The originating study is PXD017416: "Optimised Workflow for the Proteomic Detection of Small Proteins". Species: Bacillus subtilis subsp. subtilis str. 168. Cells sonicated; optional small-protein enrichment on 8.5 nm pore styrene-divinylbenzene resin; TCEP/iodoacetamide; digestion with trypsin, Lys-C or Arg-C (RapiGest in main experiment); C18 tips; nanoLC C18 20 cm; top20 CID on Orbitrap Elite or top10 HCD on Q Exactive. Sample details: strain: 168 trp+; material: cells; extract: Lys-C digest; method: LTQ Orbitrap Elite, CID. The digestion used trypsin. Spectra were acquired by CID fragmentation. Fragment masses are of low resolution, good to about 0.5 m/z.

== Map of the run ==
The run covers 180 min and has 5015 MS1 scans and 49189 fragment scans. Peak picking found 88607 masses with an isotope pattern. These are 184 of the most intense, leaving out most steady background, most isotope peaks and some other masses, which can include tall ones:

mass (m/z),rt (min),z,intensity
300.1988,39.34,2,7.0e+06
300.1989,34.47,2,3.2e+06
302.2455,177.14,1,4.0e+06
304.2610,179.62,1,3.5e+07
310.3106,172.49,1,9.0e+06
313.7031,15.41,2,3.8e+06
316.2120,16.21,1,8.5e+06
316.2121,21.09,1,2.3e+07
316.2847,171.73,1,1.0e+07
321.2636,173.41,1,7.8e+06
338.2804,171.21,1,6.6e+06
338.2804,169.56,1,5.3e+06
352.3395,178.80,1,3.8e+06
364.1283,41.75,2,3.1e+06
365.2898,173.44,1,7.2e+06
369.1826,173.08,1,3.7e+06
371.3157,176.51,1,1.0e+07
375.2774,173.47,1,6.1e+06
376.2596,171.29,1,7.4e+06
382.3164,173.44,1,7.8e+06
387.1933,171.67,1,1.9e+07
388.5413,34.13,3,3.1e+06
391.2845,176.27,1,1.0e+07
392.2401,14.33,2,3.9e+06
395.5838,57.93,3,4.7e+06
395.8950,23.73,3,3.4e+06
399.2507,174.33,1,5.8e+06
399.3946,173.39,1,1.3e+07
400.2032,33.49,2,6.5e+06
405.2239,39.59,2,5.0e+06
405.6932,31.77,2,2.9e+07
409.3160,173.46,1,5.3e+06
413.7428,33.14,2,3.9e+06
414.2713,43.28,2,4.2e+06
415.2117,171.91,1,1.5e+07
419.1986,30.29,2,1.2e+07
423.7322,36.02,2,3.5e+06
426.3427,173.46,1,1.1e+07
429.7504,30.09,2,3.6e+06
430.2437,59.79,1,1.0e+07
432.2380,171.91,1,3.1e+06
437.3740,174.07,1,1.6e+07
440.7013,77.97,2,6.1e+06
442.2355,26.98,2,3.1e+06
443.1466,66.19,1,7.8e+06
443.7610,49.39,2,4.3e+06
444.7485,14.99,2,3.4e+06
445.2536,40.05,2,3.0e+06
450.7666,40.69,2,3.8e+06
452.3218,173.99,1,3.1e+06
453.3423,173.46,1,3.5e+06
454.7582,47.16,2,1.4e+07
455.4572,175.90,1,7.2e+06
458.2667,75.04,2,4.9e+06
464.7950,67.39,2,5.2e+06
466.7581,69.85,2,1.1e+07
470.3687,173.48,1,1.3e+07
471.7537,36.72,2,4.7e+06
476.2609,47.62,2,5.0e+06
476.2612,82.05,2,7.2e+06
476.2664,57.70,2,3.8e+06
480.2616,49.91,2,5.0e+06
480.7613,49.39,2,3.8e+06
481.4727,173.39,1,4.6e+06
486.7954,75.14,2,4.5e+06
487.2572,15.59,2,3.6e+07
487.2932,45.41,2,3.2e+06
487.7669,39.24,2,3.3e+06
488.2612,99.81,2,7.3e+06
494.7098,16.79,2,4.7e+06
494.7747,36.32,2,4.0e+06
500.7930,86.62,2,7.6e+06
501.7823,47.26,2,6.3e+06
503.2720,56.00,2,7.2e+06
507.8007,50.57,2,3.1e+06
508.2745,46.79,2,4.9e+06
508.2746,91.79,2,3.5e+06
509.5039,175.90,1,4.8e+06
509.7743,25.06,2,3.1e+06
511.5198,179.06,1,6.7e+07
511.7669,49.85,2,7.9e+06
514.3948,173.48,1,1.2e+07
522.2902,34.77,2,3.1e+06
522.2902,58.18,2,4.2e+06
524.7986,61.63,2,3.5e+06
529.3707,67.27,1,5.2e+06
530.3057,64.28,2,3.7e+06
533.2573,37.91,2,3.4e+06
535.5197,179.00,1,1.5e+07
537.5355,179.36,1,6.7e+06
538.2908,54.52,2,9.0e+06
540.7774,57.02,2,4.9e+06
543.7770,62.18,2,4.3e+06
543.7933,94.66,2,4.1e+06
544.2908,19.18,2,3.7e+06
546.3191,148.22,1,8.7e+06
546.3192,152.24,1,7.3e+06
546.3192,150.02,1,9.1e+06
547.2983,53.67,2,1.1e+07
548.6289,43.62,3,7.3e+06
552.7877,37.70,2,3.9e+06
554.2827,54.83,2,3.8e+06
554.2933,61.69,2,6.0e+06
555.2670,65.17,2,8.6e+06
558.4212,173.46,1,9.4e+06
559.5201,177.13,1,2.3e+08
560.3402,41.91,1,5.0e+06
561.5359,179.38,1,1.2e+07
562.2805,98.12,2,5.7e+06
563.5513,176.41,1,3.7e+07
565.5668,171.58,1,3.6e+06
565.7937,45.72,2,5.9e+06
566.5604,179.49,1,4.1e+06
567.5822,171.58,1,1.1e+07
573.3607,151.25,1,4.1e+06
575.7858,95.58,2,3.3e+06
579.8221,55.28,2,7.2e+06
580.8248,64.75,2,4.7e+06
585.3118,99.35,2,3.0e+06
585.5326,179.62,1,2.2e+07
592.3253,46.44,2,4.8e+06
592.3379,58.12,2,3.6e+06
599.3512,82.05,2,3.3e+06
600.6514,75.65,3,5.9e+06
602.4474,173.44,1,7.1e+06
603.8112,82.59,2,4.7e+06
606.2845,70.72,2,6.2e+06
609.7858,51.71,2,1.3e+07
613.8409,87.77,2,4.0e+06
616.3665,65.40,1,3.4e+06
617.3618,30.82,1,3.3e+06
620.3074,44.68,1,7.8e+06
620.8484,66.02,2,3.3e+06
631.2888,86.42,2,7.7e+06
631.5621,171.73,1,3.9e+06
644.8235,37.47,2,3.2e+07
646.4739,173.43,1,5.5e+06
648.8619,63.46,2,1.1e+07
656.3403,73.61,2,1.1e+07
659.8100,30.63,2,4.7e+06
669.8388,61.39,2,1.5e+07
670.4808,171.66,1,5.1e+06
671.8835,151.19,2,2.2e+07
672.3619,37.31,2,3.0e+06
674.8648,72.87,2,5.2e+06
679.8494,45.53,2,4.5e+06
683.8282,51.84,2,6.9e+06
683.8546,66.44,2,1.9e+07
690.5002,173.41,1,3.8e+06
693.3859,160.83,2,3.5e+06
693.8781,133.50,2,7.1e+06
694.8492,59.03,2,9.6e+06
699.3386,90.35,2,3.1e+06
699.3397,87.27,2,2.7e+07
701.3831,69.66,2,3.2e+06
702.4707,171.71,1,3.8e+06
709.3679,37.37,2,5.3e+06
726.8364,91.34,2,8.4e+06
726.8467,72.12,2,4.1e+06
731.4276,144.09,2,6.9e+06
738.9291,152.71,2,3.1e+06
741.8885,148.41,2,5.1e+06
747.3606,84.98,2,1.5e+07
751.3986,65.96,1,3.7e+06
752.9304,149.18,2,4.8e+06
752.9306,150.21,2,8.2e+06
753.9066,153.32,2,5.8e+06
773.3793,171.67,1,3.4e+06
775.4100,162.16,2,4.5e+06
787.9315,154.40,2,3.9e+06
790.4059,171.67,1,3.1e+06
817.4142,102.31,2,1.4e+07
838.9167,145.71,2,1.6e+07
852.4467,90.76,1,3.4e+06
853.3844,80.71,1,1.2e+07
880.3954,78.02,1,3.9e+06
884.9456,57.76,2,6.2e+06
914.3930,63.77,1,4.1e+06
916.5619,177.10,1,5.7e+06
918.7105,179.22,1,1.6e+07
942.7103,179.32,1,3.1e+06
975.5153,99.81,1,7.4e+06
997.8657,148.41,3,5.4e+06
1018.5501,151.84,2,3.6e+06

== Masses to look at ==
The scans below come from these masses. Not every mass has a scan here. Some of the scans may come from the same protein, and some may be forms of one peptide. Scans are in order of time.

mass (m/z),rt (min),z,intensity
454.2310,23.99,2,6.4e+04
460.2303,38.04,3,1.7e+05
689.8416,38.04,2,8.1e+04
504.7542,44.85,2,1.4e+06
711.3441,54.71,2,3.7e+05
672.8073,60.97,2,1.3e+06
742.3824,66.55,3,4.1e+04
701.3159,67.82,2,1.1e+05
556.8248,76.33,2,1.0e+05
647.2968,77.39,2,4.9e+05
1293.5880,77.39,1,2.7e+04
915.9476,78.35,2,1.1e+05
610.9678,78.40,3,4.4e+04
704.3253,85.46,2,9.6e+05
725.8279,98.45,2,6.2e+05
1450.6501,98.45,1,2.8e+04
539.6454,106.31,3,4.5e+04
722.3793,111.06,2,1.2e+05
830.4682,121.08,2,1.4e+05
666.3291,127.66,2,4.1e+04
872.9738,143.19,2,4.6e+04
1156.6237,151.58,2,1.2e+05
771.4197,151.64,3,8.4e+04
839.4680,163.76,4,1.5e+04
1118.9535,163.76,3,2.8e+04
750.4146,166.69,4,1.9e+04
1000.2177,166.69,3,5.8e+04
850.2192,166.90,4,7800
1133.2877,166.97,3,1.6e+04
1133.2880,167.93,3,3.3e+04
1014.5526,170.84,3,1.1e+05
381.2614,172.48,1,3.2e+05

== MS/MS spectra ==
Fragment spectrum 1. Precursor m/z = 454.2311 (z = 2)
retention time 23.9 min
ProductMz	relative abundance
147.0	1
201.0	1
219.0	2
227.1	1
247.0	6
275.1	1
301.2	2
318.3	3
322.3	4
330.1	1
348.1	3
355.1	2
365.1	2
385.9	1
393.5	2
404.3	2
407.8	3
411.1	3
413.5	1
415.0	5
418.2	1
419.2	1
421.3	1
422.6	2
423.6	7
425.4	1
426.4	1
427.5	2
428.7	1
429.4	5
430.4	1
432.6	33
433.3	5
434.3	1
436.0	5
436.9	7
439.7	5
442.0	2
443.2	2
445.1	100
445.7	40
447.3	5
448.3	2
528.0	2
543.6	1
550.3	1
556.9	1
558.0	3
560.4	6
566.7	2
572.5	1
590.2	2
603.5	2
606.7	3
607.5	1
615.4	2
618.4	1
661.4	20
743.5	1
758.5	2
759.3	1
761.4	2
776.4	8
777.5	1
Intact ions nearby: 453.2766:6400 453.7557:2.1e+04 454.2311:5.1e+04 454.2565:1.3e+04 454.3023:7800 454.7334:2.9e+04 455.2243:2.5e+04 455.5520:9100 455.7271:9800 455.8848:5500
Annotation: y2 = 318.3 | y3 = 447.3 | y4 = 560.4 | y5 = 661.4 | y6 = 776.4 | b2 = 247.0 | b3 = 348.1 | b5 = 590.2 | a4 = 433.3 | prec-H2O++ = 445.1 | y3 isotope = 448.3 | y6 isotope = 777.5
Proposed sequence: MDTIEK[Carbamyl]K (probable)
Protein: Transketolase (tkt, P45694)

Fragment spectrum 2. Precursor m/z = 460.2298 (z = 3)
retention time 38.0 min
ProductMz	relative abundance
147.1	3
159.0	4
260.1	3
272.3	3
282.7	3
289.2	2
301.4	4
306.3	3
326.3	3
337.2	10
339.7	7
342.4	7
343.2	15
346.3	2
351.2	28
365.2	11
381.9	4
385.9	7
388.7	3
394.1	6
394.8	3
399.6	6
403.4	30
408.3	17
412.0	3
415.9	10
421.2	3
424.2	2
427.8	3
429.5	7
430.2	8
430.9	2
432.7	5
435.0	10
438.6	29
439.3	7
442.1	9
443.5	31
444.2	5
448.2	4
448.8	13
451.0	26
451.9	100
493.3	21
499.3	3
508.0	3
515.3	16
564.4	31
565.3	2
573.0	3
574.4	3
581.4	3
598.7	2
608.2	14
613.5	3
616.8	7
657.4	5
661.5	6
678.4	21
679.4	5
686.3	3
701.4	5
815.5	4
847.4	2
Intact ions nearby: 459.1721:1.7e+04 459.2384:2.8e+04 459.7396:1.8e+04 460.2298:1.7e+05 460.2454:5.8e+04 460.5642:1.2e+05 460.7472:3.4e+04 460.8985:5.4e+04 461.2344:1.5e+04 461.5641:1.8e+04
Annotation: y1 = 147.1 | y3 = 365.2 | y4 = 493.3 | y5 = 564.4 | y5++ = 282.7 | y6 = 678.4 | y6++ = 339.7 | y7++ = 432.7 | b4 = 515.3 | b5 = 701.4 | b5++ = 351.2 | b6 = 815.5 | b6++ = 408.3 | b7++ = 443.5 | b9++ = 581.4 | immonium W = 159.0 | y5 isotope = 565.3 | y6 isotope = 679.4
Proposed sequence: KEQEWNAQFAK (confident)
Protein: Transketolase (tkt, P45694)

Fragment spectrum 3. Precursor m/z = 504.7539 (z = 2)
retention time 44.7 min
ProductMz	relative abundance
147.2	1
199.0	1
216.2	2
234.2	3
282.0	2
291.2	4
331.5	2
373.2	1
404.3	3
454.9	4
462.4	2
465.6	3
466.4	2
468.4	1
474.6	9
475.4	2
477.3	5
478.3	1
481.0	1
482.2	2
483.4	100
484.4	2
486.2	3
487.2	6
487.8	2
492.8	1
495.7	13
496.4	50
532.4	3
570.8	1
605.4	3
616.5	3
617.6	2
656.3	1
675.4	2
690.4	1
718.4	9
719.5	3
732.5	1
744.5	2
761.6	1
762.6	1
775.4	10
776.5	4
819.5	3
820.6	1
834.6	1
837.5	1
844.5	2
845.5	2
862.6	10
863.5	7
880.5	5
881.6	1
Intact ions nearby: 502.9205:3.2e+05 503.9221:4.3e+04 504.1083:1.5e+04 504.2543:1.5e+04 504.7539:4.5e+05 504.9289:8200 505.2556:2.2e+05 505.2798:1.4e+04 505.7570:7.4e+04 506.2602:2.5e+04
Annotation: y2 = 234.2 | y3 = 291.2 | y4 = 477.3 | y5 = 605.4 | y7++ = 454.9 | b3 = 404.3 | b4 = 532.4 | b5 = 718.4 | b6 = 775.4 | b7 = 862.6 | y2-H2O = 216.2 | prec-H2O++ = 495.7 | y4 isotope = 478.3 | b5 isotope = 719.5 | b6 isotope = 776.5 | b7 isotope = 863.5
Proposed sequence: [Carbamyl]-GFRQWGSK (probable)
Protein: Transketolase (tkt, P45694)

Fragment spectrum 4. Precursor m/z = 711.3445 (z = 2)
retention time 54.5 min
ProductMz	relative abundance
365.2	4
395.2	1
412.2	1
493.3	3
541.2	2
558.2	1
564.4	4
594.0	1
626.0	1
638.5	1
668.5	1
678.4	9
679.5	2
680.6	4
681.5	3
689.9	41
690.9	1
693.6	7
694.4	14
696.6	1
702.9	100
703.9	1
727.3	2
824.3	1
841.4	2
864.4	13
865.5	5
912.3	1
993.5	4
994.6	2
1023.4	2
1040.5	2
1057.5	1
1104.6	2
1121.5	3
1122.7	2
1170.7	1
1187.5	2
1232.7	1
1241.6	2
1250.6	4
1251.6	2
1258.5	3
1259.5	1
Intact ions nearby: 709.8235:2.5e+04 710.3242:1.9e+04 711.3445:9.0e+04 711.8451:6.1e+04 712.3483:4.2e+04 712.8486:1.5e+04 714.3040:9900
Against scan 2, this peptide measures about 43.01 Da heavier. Shared peaks include that scan's y3, y4, y5 and y6.
Annotation: y3 = 365.2 | y4 = 493.3 | y5 = 564.4 | y6 = 678.4 | y7 = 864.4 | y8 = 993.5 | y9 = 1121.5 | y10 = 1250.6 | b4-NH3 = 541.2 | b8-NH3 = 1040.5 | b9-NH3 = 1187.5 | b10-NH3 = 1258.5 | y6 isotope = 679.5 | y7 isotope = 865.5 | y8 isotope = 994.6 | y9 isotope = 1122.7 | y10 isotope = 1251.6 | b10-NH3 isotope = 1259.5
Proposed sequence: [Carbamyl]-KEQEWNAQFAK (probable) or K[Carbamyl]EQEWNAQFAK (unlikely)
Protein: Transketolase (tkt, P45694)

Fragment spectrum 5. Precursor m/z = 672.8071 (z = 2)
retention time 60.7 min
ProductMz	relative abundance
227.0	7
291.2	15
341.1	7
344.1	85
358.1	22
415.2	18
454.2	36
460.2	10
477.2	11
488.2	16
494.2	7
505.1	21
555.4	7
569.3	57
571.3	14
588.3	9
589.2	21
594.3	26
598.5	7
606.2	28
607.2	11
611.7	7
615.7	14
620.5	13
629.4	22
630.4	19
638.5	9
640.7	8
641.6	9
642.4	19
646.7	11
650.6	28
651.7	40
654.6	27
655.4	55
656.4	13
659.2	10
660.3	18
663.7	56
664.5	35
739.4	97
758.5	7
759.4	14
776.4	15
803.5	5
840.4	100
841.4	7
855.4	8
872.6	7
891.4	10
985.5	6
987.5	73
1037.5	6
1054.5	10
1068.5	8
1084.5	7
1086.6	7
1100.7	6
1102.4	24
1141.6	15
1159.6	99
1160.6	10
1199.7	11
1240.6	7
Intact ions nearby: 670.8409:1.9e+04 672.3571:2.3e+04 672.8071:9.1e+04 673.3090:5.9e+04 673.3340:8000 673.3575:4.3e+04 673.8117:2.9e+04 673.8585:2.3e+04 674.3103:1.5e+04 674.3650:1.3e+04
Annotation: y3 = 291.2 | y4 = 454.2 | y5 = 569.3 | y7 = 739.4 | y8 = 840.4 | y9 = 987.5 | y9++ = 494.2 | y10 = 1102.4 | y11 = 1159.6 | b4 = 358.1 | b5 = 505.1 | b6 = 606.2 | b8 = 776.4 | b9 = 891.4 | b10 = 1054.5 | y10-H2O = 1084.5 | b4-NH3 = 341.1 | b5-NH3 = 488.2 | b6-H2O = 588.3 | b6-NH3 = 589.2 | b7-H2O = 659.2 | b7-NH3 = 660.3 | b8-NH3 = 759.4 | b10-NH3 = 1037.5 | a5 = 477.2 | prec-H2O++ = 663.7 | b6 isotope = 607.2 | y8 isotope = 841.4 | y11 isotope = 1160.6
Proposed sequence: NAGDFTAVDYSGK (confident)
Protein: Transketolase (tkt, P45694)

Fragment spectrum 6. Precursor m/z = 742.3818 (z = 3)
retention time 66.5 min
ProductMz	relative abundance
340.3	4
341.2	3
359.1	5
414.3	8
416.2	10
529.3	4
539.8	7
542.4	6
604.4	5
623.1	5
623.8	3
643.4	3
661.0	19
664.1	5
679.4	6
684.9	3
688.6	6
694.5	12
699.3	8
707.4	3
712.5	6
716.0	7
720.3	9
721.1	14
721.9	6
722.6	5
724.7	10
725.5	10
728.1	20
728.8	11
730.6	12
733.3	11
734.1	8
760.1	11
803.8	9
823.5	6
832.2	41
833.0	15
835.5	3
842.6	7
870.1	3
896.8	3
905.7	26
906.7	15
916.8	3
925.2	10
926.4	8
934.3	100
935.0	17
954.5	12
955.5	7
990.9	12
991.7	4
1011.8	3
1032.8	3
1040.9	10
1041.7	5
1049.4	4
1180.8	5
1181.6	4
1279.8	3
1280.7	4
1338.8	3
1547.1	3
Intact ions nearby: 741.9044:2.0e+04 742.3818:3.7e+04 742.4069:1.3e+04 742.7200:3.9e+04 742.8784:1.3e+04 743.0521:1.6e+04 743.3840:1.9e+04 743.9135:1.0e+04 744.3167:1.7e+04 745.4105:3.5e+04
Annotation: y4 = 414.3 | y6 = 542.4 | y7 = 679.4 | y7++ = 340.3 | y9 = 835.5 | y16++ = 760.1 | y17++ = 803.8 | y18++ = 832.2 | y19++ = 905.7 | y20++ = 934.3 | y21++ = 990.9 | y21+++ = 661.0 | y22++ = 1040.9 | y22+++ = 694.5 | b3 = 359.1 | b4 = 416.2 | b7 = 707.4 | b15++ = 724.7 | b17++ = 842.6 | b21++ = 1011.8 | y20-H2O++ = 925.2 | b13-H2O++ = 643.4
Proposed sequence: [Carbamyl]-TTIGFGSPNRAGTSGVHGAPLGK (probable)
Protein: Transketolase (tkt, P45694)

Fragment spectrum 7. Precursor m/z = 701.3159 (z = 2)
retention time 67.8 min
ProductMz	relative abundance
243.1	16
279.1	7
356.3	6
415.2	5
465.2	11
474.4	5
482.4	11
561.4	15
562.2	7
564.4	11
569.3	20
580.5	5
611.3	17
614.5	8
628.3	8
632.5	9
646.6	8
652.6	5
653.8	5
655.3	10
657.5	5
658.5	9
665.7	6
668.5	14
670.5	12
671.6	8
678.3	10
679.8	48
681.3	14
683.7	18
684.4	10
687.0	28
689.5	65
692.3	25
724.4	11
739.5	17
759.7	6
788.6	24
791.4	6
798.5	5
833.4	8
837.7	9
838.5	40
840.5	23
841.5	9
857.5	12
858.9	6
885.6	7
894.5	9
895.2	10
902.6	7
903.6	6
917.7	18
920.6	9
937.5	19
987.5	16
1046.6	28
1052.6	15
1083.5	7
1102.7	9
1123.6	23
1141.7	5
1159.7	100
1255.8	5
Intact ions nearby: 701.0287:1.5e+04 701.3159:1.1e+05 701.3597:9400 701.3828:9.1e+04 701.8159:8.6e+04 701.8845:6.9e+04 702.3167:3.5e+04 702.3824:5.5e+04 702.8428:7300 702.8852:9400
Against scan 5, this peptide measures about 57.02 Da heavier. Recurring here: scan 5's y5, y7, y8, y9, y10 and y11. Shifted by that mass: that scan's b4 to 415.2, b8 to 833.4.
Annotation: y5 = 569.3 | y6 = 668.5 | y7 = 739.5 | y8 = 840.5 | y9 = 987.5 | y10 = 1102.7 | y11 = 1159.7 | y11++ = 580.5 | b2 = 243.1 | b4 = 415.2 | b8 = 833.4 | b12 = 1255.8 | y11-H2O = 1141.7 | a10 = 1083.5 | prec-H2O++ = 692.3 | y8 isotope = 841.5
Proposed sequence: [Carbamidomethyl]-NAGDFTAVDYSGK (likely)
Protein: Transketolase (tkt, P45694), if the peptide is right

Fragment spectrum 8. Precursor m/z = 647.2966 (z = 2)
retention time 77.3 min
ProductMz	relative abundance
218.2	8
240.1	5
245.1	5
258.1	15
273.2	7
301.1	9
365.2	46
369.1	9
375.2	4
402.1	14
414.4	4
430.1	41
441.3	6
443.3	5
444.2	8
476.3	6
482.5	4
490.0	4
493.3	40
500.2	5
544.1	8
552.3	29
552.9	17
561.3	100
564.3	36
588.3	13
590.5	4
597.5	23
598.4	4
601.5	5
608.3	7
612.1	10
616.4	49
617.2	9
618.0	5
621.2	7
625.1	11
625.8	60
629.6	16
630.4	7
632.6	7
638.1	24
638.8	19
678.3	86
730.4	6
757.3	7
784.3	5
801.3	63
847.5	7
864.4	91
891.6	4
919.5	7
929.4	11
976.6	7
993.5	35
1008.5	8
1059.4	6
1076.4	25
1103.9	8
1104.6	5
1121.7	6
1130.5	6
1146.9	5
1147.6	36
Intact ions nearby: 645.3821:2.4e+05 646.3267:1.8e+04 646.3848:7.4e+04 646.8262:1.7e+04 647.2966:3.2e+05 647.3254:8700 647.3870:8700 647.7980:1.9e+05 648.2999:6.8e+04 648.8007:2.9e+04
Relative to scan 4, this peptide measures about 128.10 Da lighter. Recurring here: that scan's y3, y4, y5, y6, y7 and y8.
Annotation: y2 = 218.2 | y3 = 365.2 | y4 = 493.3 | y5 = 564.3 | y6 = 678.3 | y7 = 864.4 | y8 = 993.5 | y9++ = 561.3 | b2 = 301.1 | b3 = 430.1 | b5 = 730.4 | b6 = 801.3 | b7 = 929.4 | b8 = 1076.4 | b9 = 1147.6 | y4-NH3 = 476.3 | y7-NH3 = 847.5 | y9-H2O++ = 552.3 | b6-NH3 = 784.3 | b8-NH3 = 1059.4 | b9-NH3 = 1130.5 | a2 = 273.2 | a3 = 402.1 | a4 = 588.3 | prec-H2O++ = 638.1
Proposed sequence: [Carbamyl]-EQEWNAQFAK (probable)
Protein: Transketolase (tkt, P45694)

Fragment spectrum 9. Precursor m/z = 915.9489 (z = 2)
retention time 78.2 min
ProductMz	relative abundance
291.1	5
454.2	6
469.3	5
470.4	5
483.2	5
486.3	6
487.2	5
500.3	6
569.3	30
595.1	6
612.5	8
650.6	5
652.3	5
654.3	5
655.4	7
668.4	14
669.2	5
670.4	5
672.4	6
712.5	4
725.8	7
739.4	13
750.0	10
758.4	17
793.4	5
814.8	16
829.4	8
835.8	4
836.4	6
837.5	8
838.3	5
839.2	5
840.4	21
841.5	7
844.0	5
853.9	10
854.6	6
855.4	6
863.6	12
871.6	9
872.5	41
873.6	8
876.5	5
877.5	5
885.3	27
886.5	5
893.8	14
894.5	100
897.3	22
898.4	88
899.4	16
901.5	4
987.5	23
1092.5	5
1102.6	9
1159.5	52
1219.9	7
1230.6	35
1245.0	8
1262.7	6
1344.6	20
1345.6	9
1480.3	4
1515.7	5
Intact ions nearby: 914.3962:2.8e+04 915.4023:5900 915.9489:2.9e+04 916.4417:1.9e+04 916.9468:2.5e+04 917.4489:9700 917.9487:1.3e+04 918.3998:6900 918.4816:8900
Compared with scan 5, the neutral mass is about 486.28 Da heavier. The peaks in common include scan 5's y3, y4, y5, y7, y8, y9, y10 and y11. Shifted by that mass: that scan's b6 to 1092.5 (b10 here), b8 to 1262.7 (b12 here).
Annotation: y3 = 291.1 | y4 = 454.2 | y5 = 569.3 | y6 = 668.4 | y7 = 739.4 | y8 = 840.4 | y9 = 987.5 | y10 = 1102.6 | y11 = 1159.5 | y12 = 1230.6 | y13 = 1344.6 | y14 = 1515.7 | y14++ = 758.4 | b6 = 672.4 | b10 = 1092.5 | b12 = 1262.7 | b4-H2O = 469.3 | b4-NH3 = 470.4 | b6-H2O = 654.3 | b6-NH3 = 655.4 | b7-NH3 = 712.5 | y15++ or b15++ = 814.8 | y6 isotope = 669.2 | y8 isotope = 841.5 | y13 isotope = 1345.6
Proposed sequence: TTIK[Carbamyl]NAGDFTAVDYSGK (probable)
Protein: Transketolase (tkt, P45694)

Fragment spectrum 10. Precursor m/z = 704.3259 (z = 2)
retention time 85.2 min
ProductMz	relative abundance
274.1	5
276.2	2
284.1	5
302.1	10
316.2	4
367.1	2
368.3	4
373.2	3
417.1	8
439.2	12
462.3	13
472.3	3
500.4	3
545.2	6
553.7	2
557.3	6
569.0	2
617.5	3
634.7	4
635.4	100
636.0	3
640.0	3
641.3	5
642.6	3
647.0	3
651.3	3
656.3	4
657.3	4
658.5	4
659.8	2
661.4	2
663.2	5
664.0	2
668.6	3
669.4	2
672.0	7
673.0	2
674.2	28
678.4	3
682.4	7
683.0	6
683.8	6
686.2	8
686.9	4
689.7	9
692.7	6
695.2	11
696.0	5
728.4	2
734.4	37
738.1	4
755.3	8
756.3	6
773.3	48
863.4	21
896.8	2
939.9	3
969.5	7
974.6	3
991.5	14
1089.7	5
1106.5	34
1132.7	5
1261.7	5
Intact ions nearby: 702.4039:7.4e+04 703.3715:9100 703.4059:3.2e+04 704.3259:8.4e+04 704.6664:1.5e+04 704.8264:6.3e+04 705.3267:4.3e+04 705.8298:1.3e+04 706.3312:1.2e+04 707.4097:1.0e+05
Annotation: y2 = 276.2 | y3 = 439.2 | y5 = 635.4 | y6 = 734.4 | y7 = 863.4 | y8 = 991.5 | y9 = 1106.5 | y9++ = 553.7 | b2 = 302.1 | b3 = 417.1 | b4 = 545.2 | b5 = 674.2 | b6 = 773.3 | b8 = 969.5 | b10 = 1261.7 | y8-NH3 = 974.6 | b2-H2O = 284.1 | b5-H2O = 656.3 | b5-NH3 = 657.3 | b6-H2O = 755.3 | a2 = 274.1 | prec-H2O++ = 695.2
Proposed sequence: DWDQEVPVYEK (confident)
Protein: Transketolase (tkt, P45694)

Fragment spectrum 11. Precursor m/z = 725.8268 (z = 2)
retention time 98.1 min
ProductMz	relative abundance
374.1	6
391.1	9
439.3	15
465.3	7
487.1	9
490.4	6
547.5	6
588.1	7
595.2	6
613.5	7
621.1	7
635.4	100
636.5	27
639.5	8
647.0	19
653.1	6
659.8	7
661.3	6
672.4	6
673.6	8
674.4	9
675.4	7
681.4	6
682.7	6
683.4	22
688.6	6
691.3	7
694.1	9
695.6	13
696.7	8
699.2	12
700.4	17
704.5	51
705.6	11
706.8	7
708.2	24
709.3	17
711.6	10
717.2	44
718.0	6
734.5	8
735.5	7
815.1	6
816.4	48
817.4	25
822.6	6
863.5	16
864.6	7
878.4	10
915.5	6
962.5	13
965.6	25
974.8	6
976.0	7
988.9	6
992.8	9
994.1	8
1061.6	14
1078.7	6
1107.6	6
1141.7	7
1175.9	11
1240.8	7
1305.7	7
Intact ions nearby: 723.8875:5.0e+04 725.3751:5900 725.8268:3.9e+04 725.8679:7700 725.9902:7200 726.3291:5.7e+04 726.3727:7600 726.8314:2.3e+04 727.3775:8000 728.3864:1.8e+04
Relative to scan 10, this peptide measures about 43.00 Da heavier. Recurring here: that scan's y3, y5, y6 and y7. Shifted by that mass: that scan's b6 to 816.4.
Annotation: y3 = 439.3 | y5 = 635.4 | y6 = 734.5 | y7 = 863.5 | y10++ = 647.0 | b6 = 816.4 | b5-H2O = 699.2 | b5-NH3 = 700.4 | y5 isotope = 636.5 | b6 isotope = 817.4 | y7 isotope = 864.6
Proposed sequence: [Carbamyl]-DWDQEVPVYEK (probable)
Protein: Transketolase (tkt, P45694)

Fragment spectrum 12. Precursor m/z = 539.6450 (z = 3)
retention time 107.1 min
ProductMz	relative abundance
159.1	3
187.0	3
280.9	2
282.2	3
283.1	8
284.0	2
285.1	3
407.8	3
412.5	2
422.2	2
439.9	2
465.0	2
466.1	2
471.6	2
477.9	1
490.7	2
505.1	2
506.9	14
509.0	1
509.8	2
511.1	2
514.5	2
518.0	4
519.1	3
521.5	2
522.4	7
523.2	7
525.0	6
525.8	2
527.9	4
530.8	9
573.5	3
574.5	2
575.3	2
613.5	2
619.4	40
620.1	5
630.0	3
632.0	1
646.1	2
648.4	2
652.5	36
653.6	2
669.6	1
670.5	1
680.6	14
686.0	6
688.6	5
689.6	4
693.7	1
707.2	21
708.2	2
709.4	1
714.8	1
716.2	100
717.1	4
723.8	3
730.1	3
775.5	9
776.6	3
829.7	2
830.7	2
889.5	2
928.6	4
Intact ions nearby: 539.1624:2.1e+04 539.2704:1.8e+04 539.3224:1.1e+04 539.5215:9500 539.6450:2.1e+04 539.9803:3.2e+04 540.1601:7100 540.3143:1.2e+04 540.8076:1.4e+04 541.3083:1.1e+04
Annotation: y5 = 575.3 | y7 = 775.5 | y10++ = 573.5 | y11++ = 630.0 | y12++ = 680.6 | y13++ = 716.2 | b2 = 187.0 | y13-H2O++ = 707.2 | a2 = 159.1 | y7 isotope = 776.6
Proposed sequence: SVATIRTLSIDAIEK (confident)
Protein: Transketolase (tkt, P45694)

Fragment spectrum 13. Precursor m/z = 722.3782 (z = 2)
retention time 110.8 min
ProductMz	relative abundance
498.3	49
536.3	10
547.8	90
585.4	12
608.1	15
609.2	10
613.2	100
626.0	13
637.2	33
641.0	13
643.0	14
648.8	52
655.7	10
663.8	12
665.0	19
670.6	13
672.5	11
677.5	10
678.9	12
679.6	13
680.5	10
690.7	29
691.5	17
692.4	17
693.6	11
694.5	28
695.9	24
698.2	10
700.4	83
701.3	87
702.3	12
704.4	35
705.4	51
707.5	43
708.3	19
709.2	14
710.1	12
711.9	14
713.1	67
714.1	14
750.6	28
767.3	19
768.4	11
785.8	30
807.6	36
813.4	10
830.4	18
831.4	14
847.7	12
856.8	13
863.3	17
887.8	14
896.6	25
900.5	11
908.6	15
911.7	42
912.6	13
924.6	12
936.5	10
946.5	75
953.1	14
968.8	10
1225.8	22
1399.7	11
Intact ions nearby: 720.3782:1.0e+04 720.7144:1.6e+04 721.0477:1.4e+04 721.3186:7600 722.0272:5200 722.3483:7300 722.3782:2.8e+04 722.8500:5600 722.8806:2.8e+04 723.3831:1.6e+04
Annotation: y5 = 536.3 | y6 = 637.2 | y7 = 750.6 | y9 = 946.5 | b4 = 498.3 | b6 = 694.5 | b7 = 807.6 | b8 = 908.6 | b10++ = 547.8 | b11 = 1225.8 | b12++ = 648.8 | prec-H2O++ = 713.1
Proposed sequence: [Carbamyl]-KQVVPVLTDAMAE (likely) or K[Carbamyl]QVVPVLTDAMAE (unlikely)
Protein: Manganese-dependent inorganic pyrophosphatase (ppaC, P37487), if the peptide is right

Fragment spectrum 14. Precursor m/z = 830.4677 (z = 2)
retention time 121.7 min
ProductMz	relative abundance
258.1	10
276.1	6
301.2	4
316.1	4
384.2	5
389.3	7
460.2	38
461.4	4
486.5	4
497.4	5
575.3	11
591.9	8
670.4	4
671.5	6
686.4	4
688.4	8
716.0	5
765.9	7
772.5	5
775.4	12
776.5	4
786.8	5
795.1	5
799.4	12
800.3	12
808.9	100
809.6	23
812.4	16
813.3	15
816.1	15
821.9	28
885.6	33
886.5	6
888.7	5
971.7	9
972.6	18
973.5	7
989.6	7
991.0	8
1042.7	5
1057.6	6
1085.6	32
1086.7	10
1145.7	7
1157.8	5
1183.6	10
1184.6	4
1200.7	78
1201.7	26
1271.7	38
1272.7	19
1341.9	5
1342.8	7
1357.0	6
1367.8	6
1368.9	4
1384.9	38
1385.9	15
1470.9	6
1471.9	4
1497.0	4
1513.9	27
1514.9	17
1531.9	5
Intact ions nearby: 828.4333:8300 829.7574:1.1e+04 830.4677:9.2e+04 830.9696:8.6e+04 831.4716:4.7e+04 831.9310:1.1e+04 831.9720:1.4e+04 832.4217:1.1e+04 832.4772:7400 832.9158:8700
Compared with scan 12, this peptide measures about 43.01 Da heavier. The peaks in common include that scan's y5, y7 and y13++.
Annotation: y2 = 276.1 | y3 = 389.3 | y4 = 460.2 | y5 = 575.3 | y6 = 688.4 | y7 = 775.4 | y9 = 989.6 | y10 = 1145.7 | y13++ = 716.0 | b3 = 301.2 | b7 = 772.5 | b8 = 885.6 | b9 = 972.6 | b10 = 1085.6 | b11 = 1200.7 | b12 = 1271.7 | b13 = 1384.9 | b14 = 1513.9 | y2-H2O = 258.1 | y6-H2O = 670.4 | y9-H2O = 971.7 | y12-H2O = 1341.9 | y12-NH3 = 1342.8 | b4-H2O = 384.2 | b5-H2O = 497.4 | b11-NH3 = 1183.6 | b13-NH3 = 1367.8 | a10 = 1057.6 | y4 isotope = 461.4 | y7 isotope = 776.5 | b8 isotope = 886.5 | b9 isotope = 973.5 | b10 isotope = 1086.7 | b11-NH3 isotope = 1184.6 | b11 isotope = 1201.7 | b12 isotope = 1272.7 | b13-NH3 isotope = 1368.9 | b13 isotope = 1385.9 | b14 isotope = 1514.9
Proposed sequence: [Carbamyl]-SVATIRTLSIDAIEK (probable)
Protein: Transketolase (tkt, P45694)

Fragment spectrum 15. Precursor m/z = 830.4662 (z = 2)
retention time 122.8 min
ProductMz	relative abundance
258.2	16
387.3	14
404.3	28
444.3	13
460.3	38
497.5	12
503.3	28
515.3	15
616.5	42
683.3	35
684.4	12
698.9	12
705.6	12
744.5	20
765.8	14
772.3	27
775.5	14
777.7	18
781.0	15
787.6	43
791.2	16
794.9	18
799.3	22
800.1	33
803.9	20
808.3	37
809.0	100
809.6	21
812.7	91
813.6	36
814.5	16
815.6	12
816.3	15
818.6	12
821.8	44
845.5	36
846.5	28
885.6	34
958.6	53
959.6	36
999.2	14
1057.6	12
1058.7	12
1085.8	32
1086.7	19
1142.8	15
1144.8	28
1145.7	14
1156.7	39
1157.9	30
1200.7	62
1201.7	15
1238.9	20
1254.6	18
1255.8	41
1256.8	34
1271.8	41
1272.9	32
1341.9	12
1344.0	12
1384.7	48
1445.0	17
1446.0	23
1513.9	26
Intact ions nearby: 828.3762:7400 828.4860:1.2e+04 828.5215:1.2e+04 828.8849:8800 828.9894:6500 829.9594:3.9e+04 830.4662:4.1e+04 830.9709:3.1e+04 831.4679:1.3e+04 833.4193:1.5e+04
The same precursor as scan 14. The peaks in common include scan 14's b8, b11, b12, b13, b14, y4, y7 and y10.
Annotation: y4 = 460.3 | y7 = 775.5 | y10 = 1145.7 | y14++ = 765.8 | b5 = 515.3 | b8 = 885.6 | b11 = 1200.7 | b12 = 1271.8 | b13 = 1384.7 | b14 = 1513.9 | y2-H2O = 258.2 | y12-H2O = 1341.9 | b5-H2O = 497.5 | a7 = 744.5 | prec-H2O++ = 821.8 | b11 isotope = 1201.7 | b12 isotope = 1272.9
Proposed sequence: [Carbamyl]-SVATIRTLSIDAIEK (likely)
Protein: Transketolase (tkt, P45694), if the peptide is right

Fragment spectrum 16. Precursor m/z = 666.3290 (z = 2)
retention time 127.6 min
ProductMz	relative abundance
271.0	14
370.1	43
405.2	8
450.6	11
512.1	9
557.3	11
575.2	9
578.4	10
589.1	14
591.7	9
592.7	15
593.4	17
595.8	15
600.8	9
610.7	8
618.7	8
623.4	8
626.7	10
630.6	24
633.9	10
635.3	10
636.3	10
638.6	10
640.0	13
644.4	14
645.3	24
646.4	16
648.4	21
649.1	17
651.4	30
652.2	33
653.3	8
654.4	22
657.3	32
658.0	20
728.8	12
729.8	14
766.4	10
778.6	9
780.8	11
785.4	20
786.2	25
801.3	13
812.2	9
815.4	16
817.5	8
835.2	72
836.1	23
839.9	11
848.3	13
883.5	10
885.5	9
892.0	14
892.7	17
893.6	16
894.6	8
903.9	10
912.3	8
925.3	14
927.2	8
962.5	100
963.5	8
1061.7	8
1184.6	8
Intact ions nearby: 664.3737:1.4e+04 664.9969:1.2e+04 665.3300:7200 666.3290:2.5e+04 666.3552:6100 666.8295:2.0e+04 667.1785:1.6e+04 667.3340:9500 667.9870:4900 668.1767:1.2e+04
Annotation: y7 = 766.4 | y9 = 962.5 | b2 = 271.0 | b3 = 370.1 | b11 = 1184.6 | prec-H2O++ = 657.3 | y9 isotope = 963.5
Proposed sequence: [Carbamyl]-QVVPVLTDAM[Oxidation]AE (probable)
Protein: Manganese-dependent inorganic pyrophosphatase (ppaC, P37487)

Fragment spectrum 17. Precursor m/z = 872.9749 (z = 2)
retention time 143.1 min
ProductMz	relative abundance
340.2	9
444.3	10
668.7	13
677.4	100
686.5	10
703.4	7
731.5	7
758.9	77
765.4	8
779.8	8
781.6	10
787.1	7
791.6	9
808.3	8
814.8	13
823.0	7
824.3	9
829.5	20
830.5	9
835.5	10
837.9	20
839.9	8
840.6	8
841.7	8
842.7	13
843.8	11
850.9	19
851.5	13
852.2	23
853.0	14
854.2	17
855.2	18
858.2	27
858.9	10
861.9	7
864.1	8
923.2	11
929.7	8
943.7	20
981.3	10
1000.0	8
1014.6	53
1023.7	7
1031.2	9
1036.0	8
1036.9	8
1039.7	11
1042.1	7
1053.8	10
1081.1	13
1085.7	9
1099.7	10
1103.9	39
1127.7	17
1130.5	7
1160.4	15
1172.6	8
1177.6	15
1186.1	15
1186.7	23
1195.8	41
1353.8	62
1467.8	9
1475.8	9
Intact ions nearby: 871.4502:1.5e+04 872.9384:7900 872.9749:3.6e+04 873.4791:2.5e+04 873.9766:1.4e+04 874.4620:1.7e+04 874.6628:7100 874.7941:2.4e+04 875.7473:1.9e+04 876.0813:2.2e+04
Annotation: y4 = 444.3 | y6 = 686.5 | y8 = 943.7 | y9 = 1014.6 | y10 = 1127.7 | y12 = 1353.8 | y12++ = 677.4 | y13++ = 758.9 | b6 = 731.5 | b10 = 1172.6 | b13-H2O = 1467.8 | a6 = 703.4 | prec-H2O++ = 864.1
Proposed sequence: EVYPELAEQLELAIK (confident)
Protein: Transketolase (tkt, P45694)

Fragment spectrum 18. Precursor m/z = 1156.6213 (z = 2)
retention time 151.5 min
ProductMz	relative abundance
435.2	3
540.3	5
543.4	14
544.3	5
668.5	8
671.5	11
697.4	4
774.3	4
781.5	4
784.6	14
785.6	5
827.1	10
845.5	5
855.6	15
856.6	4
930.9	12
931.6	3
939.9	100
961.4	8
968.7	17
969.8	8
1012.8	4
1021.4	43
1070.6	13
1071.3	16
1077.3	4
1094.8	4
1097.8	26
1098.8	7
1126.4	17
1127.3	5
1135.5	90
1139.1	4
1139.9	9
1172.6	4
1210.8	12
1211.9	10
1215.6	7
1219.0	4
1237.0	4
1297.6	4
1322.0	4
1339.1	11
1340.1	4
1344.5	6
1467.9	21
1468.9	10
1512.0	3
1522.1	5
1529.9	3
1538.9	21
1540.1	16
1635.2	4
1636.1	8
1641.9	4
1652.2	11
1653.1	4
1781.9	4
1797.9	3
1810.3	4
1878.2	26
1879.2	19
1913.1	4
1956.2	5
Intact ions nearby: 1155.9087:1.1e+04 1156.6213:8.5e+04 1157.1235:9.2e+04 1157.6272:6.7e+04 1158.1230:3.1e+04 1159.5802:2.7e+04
Annotation: y5 = 543.4 | y6 = 671.5 | y7 = 784.6 | y8 = 855.6 | y9 = 968.7 | y10 = 1097.8 | y11 = 1210.8 | y12 = 1339.1 | y13 = 1467.9 | y14 = 1538.9 | y15 = 1652.2 | y17 = 1878.2 | y17++ = 939.9 | y18++ = 1021.4 | y19++ = 1070.6 | b3 = 435.2 | b7 = 845.5 | b10 = 1215.6 | b14 = 1641.9 | b17 = 1956.2 | y12-NH3 = 1322.0 | y14-NH3 = 1522.1 | y17-H2O++ = 930.9 | y5 isotope = 544.3 | y7 isotope = 785.6 | y8 isotope = 856.6 | y9 isotope = 969.8 | y10 isotope = 1098.8 | y11 isotope = 1211.9 | y12 isotope = 1340.1 | y13 isotope = 1468.9 | y14 isotope = 1540.1 | y15 isotope = 1653.1 | y17 isotope = 1879.2
Proposed sequence: [Carbamyl]-EVYPELAEQLELAIKGELPK (probable)
Protein: Transketolase (tkt, P45694)

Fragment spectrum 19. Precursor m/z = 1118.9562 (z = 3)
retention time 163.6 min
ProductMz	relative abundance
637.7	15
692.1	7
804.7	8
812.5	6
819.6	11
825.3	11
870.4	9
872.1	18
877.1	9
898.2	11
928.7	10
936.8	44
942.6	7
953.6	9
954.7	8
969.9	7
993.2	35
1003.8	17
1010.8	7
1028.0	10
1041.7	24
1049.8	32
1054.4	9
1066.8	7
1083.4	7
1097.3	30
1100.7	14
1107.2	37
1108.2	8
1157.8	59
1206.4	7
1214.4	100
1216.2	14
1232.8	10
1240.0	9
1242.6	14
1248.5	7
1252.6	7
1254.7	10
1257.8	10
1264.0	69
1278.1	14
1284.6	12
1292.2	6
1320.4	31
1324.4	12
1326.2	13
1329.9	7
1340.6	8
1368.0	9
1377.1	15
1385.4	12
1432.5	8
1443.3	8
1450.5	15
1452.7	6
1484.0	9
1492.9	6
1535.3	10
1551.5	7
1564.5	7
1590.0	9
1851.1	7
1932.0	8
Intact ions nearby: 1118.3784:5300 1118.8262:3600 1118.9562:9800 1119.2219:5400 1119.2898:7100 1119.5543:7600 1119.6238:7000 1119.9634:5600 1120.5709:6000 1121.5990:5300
Annotation: y12 = 1242.6 | y17++ = 872.1 | y18++ = 936.8 | y19++ = 993.2 | y20++ = 1049.8 | y21++ = 1107.2 | y22++ = 1157.8 | y23++ = 1214.4 | y24++ = 1264.0 | y25++ = 1320.4 | y26++ = 1377.1 | y27++ = 1450.5 | y29++ = 1564.5 | b8 = 928.7 | b9 = 1041.7 | b11 = 1257.8 | b13 = 1484.0 | y8-H2O = 870.4 | y24-H2O++ = 1254.7 | y26-H2O++ = 1368.0 | b7-NH3 = 812.5
Proposed sequence: NLDLFLLVITDILENDSLALAIGNEAAKVEK (probable)
Protein: Manganese-dependent inorganic pyrophosphatase (ppaC, P37487)

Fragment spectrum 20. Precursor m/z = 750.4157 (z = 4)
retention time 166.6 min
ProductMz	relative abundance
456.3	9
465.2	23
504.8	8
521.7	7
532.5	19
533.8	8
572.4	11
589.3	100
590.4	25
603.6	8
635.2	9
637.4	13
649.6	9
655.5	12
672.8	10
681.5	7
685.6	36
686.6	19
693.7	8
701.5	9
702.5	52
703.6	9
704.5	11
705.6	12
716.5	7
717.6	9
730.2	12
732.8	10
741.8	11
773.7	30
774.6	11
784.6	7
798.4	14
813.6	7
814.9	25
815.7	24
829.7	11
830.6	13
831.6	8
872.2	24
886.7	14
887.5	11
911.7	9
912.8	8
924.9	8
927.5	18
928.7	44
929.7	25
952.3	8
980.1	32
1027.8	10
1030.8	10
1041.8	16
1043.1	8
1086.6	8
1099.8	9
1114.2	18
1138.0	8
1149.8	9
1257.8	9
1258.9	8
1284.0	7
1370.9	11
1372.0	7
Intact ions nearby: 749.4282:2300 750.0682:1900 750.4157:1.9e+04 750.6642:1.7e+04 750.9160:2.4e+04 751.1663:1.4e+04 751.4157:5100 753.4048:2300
Compared with scan 19, this peptide measures about 356.21 Da lighter. Shared peaks include scan 19's b8, b9 and b11. Shifted by that mass: that scan's y12 to 886.7 (y9 here).
Annotation: y5 = 532.5 | y6 = 589.3 | y7 = 702.5 | y8 = 773.7 | y9 = 886.7 | b4 = 456.3 | b5 = 603.6 | b6 = 716.5 | b7 = 829.7 | b8 = 928.7 | b9 = 1041.8 | b11 = 1257.8 | b12 = 1370.9 | y6-NH3 = 572.4 | b8-NH3 = 911.7 | y6 isotope = 590.4 | y7 isotope = 703.6 | y8 isotope = 774.6 | b8 isotope = 929.7 | b11 isotope = 1258.9 | b12 isotope = 1372.0
Proposed sequence: NLDLFLLVITDILENDSLALAIGNEAAK (confident)
Protein: Manganese-dependent inorganic pyrophosphatase (ppaC, P37487)

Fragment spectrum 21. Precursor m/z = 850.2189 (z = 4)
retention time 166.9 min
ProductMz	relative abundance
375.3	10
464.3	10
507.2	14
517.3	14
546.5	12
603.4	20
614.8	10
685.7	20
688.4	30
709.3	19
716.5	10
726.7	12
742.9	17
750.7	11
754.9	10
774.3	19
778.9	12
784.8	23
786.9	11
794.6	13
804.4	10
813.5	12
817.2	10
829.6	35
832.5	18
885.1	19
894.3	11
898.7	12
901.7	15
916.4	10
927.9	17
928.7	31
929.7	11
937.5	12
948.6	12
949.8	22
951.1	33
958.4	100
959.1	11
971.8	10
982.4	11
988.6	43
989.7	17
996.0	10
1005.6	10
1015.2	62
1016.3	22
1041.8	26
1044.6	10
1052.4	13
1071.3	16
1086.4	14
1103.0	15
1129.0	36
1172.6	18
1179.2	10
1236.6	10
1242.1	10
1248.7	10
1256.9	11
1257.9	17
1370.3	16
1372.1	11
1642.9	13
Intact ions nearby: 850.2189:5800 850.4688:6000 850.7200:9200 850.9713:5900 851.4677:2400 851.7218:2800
Compared with scan 19, the neutral mass is about 43.00 Da heavier. The peaks in common include that scan's b8, b9 and b11. Shifted by that mass, divided by the ion's charge: scan 19's y18++ to 958.4, y20++ to 1071.3, y21++ to 1129.0, y22++ to 1179.2.
Annotation: y3 = 375.3 | y4 = 546.5 | y6 = 688.4 | y9 = 988.6 | y11 = 1172.6 | y15++ = 778.9 | y18++ = 958.4 | y20++ = 1071.3 | y21++ = 1129.0 | y22++ = 1179.2 | y30++ = 1642.9 | b5 = 603.4 | b6 = 716.5 | b7 = 829.6 | b8 = 928.7 | b9 = 1041.8 | b11 = 1257.9 | b8 isotope = 929.7 | y9 isotope = 989.7
Proposed sequence: NLDLFLLVITDILENDSLALAIGNEAAK[Carbamyl]VEK (probable)
Protein: Manganese-dependent inorganic pyrophosphatase (ppaC, P37487)

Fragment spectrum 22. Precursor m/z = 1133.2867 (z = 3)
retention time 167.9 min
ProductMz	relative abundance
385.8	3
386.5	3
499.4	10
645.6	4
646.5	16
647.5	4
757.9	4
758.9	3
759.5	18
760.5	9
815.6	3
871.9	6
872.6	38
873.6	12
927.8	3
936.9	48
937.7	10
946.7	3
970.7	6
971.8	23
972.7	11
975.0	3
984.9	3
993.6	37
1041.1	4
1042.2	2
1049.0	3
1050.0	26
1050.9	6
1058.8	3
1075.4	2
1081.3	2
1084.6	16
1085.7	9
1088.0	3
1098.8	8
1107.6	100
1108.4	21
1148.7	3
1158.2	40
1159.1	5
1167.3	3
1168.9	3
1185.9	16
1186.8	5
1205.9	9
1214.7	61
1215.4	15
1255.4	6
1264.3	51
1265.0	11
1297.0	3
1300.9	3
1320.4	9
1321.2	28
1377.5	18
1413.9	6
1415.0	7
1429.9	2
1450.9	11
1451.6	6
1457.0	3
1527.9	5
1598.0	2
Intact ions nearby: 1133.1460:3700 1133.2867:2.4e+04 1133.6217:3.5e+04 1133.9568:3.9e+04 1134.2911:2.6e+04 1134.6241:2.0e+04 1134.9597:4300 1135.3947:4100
Against scan 19, this peptide measures about 42.99 Da heavier. The peaks in common include that scan's y18++, y20++, y21++ and y25++. Shifted by that mass: scan 19's b8 to 971.8, b11 to 1300.9.
Annotation: y6 = 645.6 | y10 = 1058.8 | y18++ = 936.9 | y20++ = 1050.0 | y21++ = 1107.6 | y25++ = 1320.4 | b4 = 499.4 | b5 = 646.5 | b6 = 759.5 | b7 = 872.6 | b8 = 971.8 | b10 = 1185.9 | b11 = 1300.9 | b12 = 1413.9 | b25++ = 1377.5 | y22-H2O++ = 1148.7 | b10-NH3 = 1168.9 | b5 isotope = 647.5 | b6 isotope = 760.5 | b7 isotope = 873.6 | b8 isotope = 972.7 | b10 isotope = 1186.8 | b12 isotope = 1415.0
Proposed sequence: [Carbamyl]-NLDLFLLVITDILENDSLALAIGNEAAKVEK (probable)
Protein: Manganese-dependent inorganic pyrophosphatase (ppaC, P37487)

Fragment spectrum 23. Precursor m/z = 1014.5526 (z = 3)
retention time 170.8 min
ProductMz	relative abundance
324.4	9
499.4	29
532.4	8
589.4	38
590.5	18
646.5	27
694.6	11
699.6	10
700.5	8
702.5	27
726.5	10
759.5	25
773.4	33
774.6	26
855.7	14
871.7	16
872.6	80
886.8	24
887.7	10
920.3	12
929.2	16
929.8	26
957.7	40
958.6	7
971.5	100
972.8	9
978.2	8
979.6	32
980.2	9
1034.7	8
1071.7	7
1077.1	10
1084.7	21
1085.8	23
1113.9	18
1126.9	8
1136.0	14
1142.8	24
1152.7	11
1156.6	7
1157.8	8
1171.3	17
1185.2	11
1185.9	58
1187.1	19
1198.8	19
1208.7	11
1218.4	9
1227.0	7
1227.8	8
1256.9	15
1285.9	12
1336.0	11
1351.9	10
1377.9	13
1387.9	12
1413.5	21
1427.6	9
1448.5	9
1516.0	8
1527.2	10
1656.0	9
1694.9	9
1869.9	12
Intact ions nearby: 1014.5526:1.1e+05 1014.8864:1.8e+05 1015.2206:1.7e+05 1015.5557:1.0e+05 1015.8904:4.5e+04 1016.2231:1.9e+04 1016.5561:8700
Relative to scan 20, this peptide measures about 43.00 Da heavier. Shared peaks include scan 20's y5, y6, y7, y8 and y9. Shifted by that mass: scan 20's b4 to 499.4, b5 to 646.5, b6 to 759.5, b7 to 872.6, b8 to 971.5.
Annotation: y5 = 532.4 | y6 = 589.4 | y7 = 702.5 | y8 = 773.4 | y9 = 886.8 | y10 = 957.7 | y12 = 1157.8 | y15 = 1516.0 | y17++ = 871.7 | y18++ = 929.2 | y19++ = 979.6 | y21++ = 1085.8 | y23++ = 1198.8 | b4 = 499.4 | b5 = 646.5 | b6 = 759.5 | b7 = 872.6 | b8 = 971.5 | b9 = 1084.7 | b10 = 1185.9 | b13 = 1527.2 | b14 = 1656.0 | b27++ = 1448.5 | y18-H2O++ = 920.3 | b22-H2O++ = 1218.4 | y6 isotope = 590.5 | y9 isotope = 887.7 | y10 isotope = 958.6 | b10 isotope = 1187.1
Proposed sequence: [Carbamyl]-NLDLFLLVITDILENDSLALAIGNEAAK (probable)
Protein: Manganese-dependent inorganic pyrophosphatase (ppaC, P37487)

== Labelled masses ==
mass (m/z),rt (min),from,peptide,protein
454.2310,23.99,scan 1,MDTIEK[Carbamyl]K,tkt
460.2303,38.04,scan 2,KEQEWNAQFAK,tkt
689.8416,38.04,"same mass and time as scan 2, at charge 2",KEQEWNAQFAK,tkt
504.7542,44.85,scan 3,[Carbamyl]-GFRQWGSK,tkt
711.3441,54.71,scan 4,[Carbamyl]-KEQEWNAQFAK (site uncertain),tkt
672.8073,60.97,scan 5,NAGDFTAVDYSGK,tkt
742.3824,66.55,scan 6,[Carbamyl]-TTIGFGSPNRAGTSGVHGAPLGK,tkt
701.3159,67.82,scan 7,[Carbamidomethyl]-NAGDFTAVDYSGK (uncertain),"tkt, if the peptide is right"
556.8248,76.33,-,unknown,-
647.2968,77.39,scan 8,[Carbamyl]-EQEWNAQFAK,tkt
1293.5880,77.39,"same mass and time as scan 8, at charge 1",[Carbamyl]-EQEWNAQFAK,tkt
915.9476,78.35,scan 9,TTIK[Carbamyl]NAGDFTAVDYSGK,tkt
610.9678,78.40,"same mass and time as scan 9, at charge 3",TTIK[Carbamyl]NAGDFTAVDYSGK,tkt
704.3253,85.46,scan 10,DWDQEVPVYEK,tkt
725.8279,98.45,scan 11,[Carbamyl]-DWDQEVPVYEK,tkt
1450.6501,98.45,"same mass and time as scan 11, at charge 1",[Carbamyl]-DWDQEVPVYEK,tkt
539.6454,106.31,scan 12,SVATIRTLSIDAIEK,tkt
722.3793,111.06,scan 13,[Carbamyl]-KQVVPVLTDAMAE (uncertain),"ppaC, if the peptide is right"
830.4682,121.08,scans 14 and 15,[Carbamyl]-SVATIRTLSIDAIEK,tkt
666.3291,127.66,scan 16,[Carbamyl]-QVVPVLTDAM[Oxidation]AE,ppaC
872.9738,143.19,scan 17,EVYPELAEQLELAIK,tkt
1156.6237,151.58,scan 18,[Carbamyl]-EVYPELAEQLELAIKGELPK,tkt
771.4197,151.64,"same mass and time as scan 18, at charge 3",[Carbamyl]-EVYPELAEQLELAIKGELPK,tkt
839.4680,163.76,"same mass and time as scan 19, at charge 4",NLDLFLLVITDILENDSLALAIGNEAAKVEK,ppaC
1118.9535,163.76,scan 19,NLDLFLLVITDILENDSLALAIGNEAAKVEK,ppaC
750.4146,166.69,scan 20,NLDLFLLVITDILENDSLALAIGNEAAK,ppaC
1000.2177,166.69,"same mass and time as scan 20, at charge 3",NLDLFLLVITDILENDSLALAIGNEAAK,ppaC
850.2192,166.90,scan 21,NLDLFLLVITDILENDSLALAIGNEAAK[Carbamyl]VEK,ppaC
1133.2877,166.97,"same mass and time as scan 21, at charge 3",NLDLFLLVITDILENDSLALAIGNEAAK[Carbamyl]VEK,ppaC
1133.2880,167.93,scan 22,[Carbamyl]-NLDLFLLVITDILENDSLALAIGNEAAKVEK,ppaC
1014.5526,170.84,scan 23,[Carbamyl]-NLDLFLLVITDILENDSLALAIGNEAAK,ppaC
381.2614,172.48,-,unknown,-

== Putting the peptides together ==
- Scans 1, 2, 3, 4, 5, 6, 8, 9, 10, 11, 12, 14, 17 and 18: 11 peptides of Transketolase (tkt, P45694). These scans cover residues 1-22, 90-97, 246-268, 307-317, 320-350 and 387-403 of its 667 residues. Scans 7 and 15 may belong here too.
- Scans 16, 19, 20, 21, 22 and 23: 3 peptides of Manganese-dependent inorganic pyrophosphatase (ppaC, P37487). These scans cover residues 246-276 and 298-309 of its 309 residues. Scan 13 may belong here too.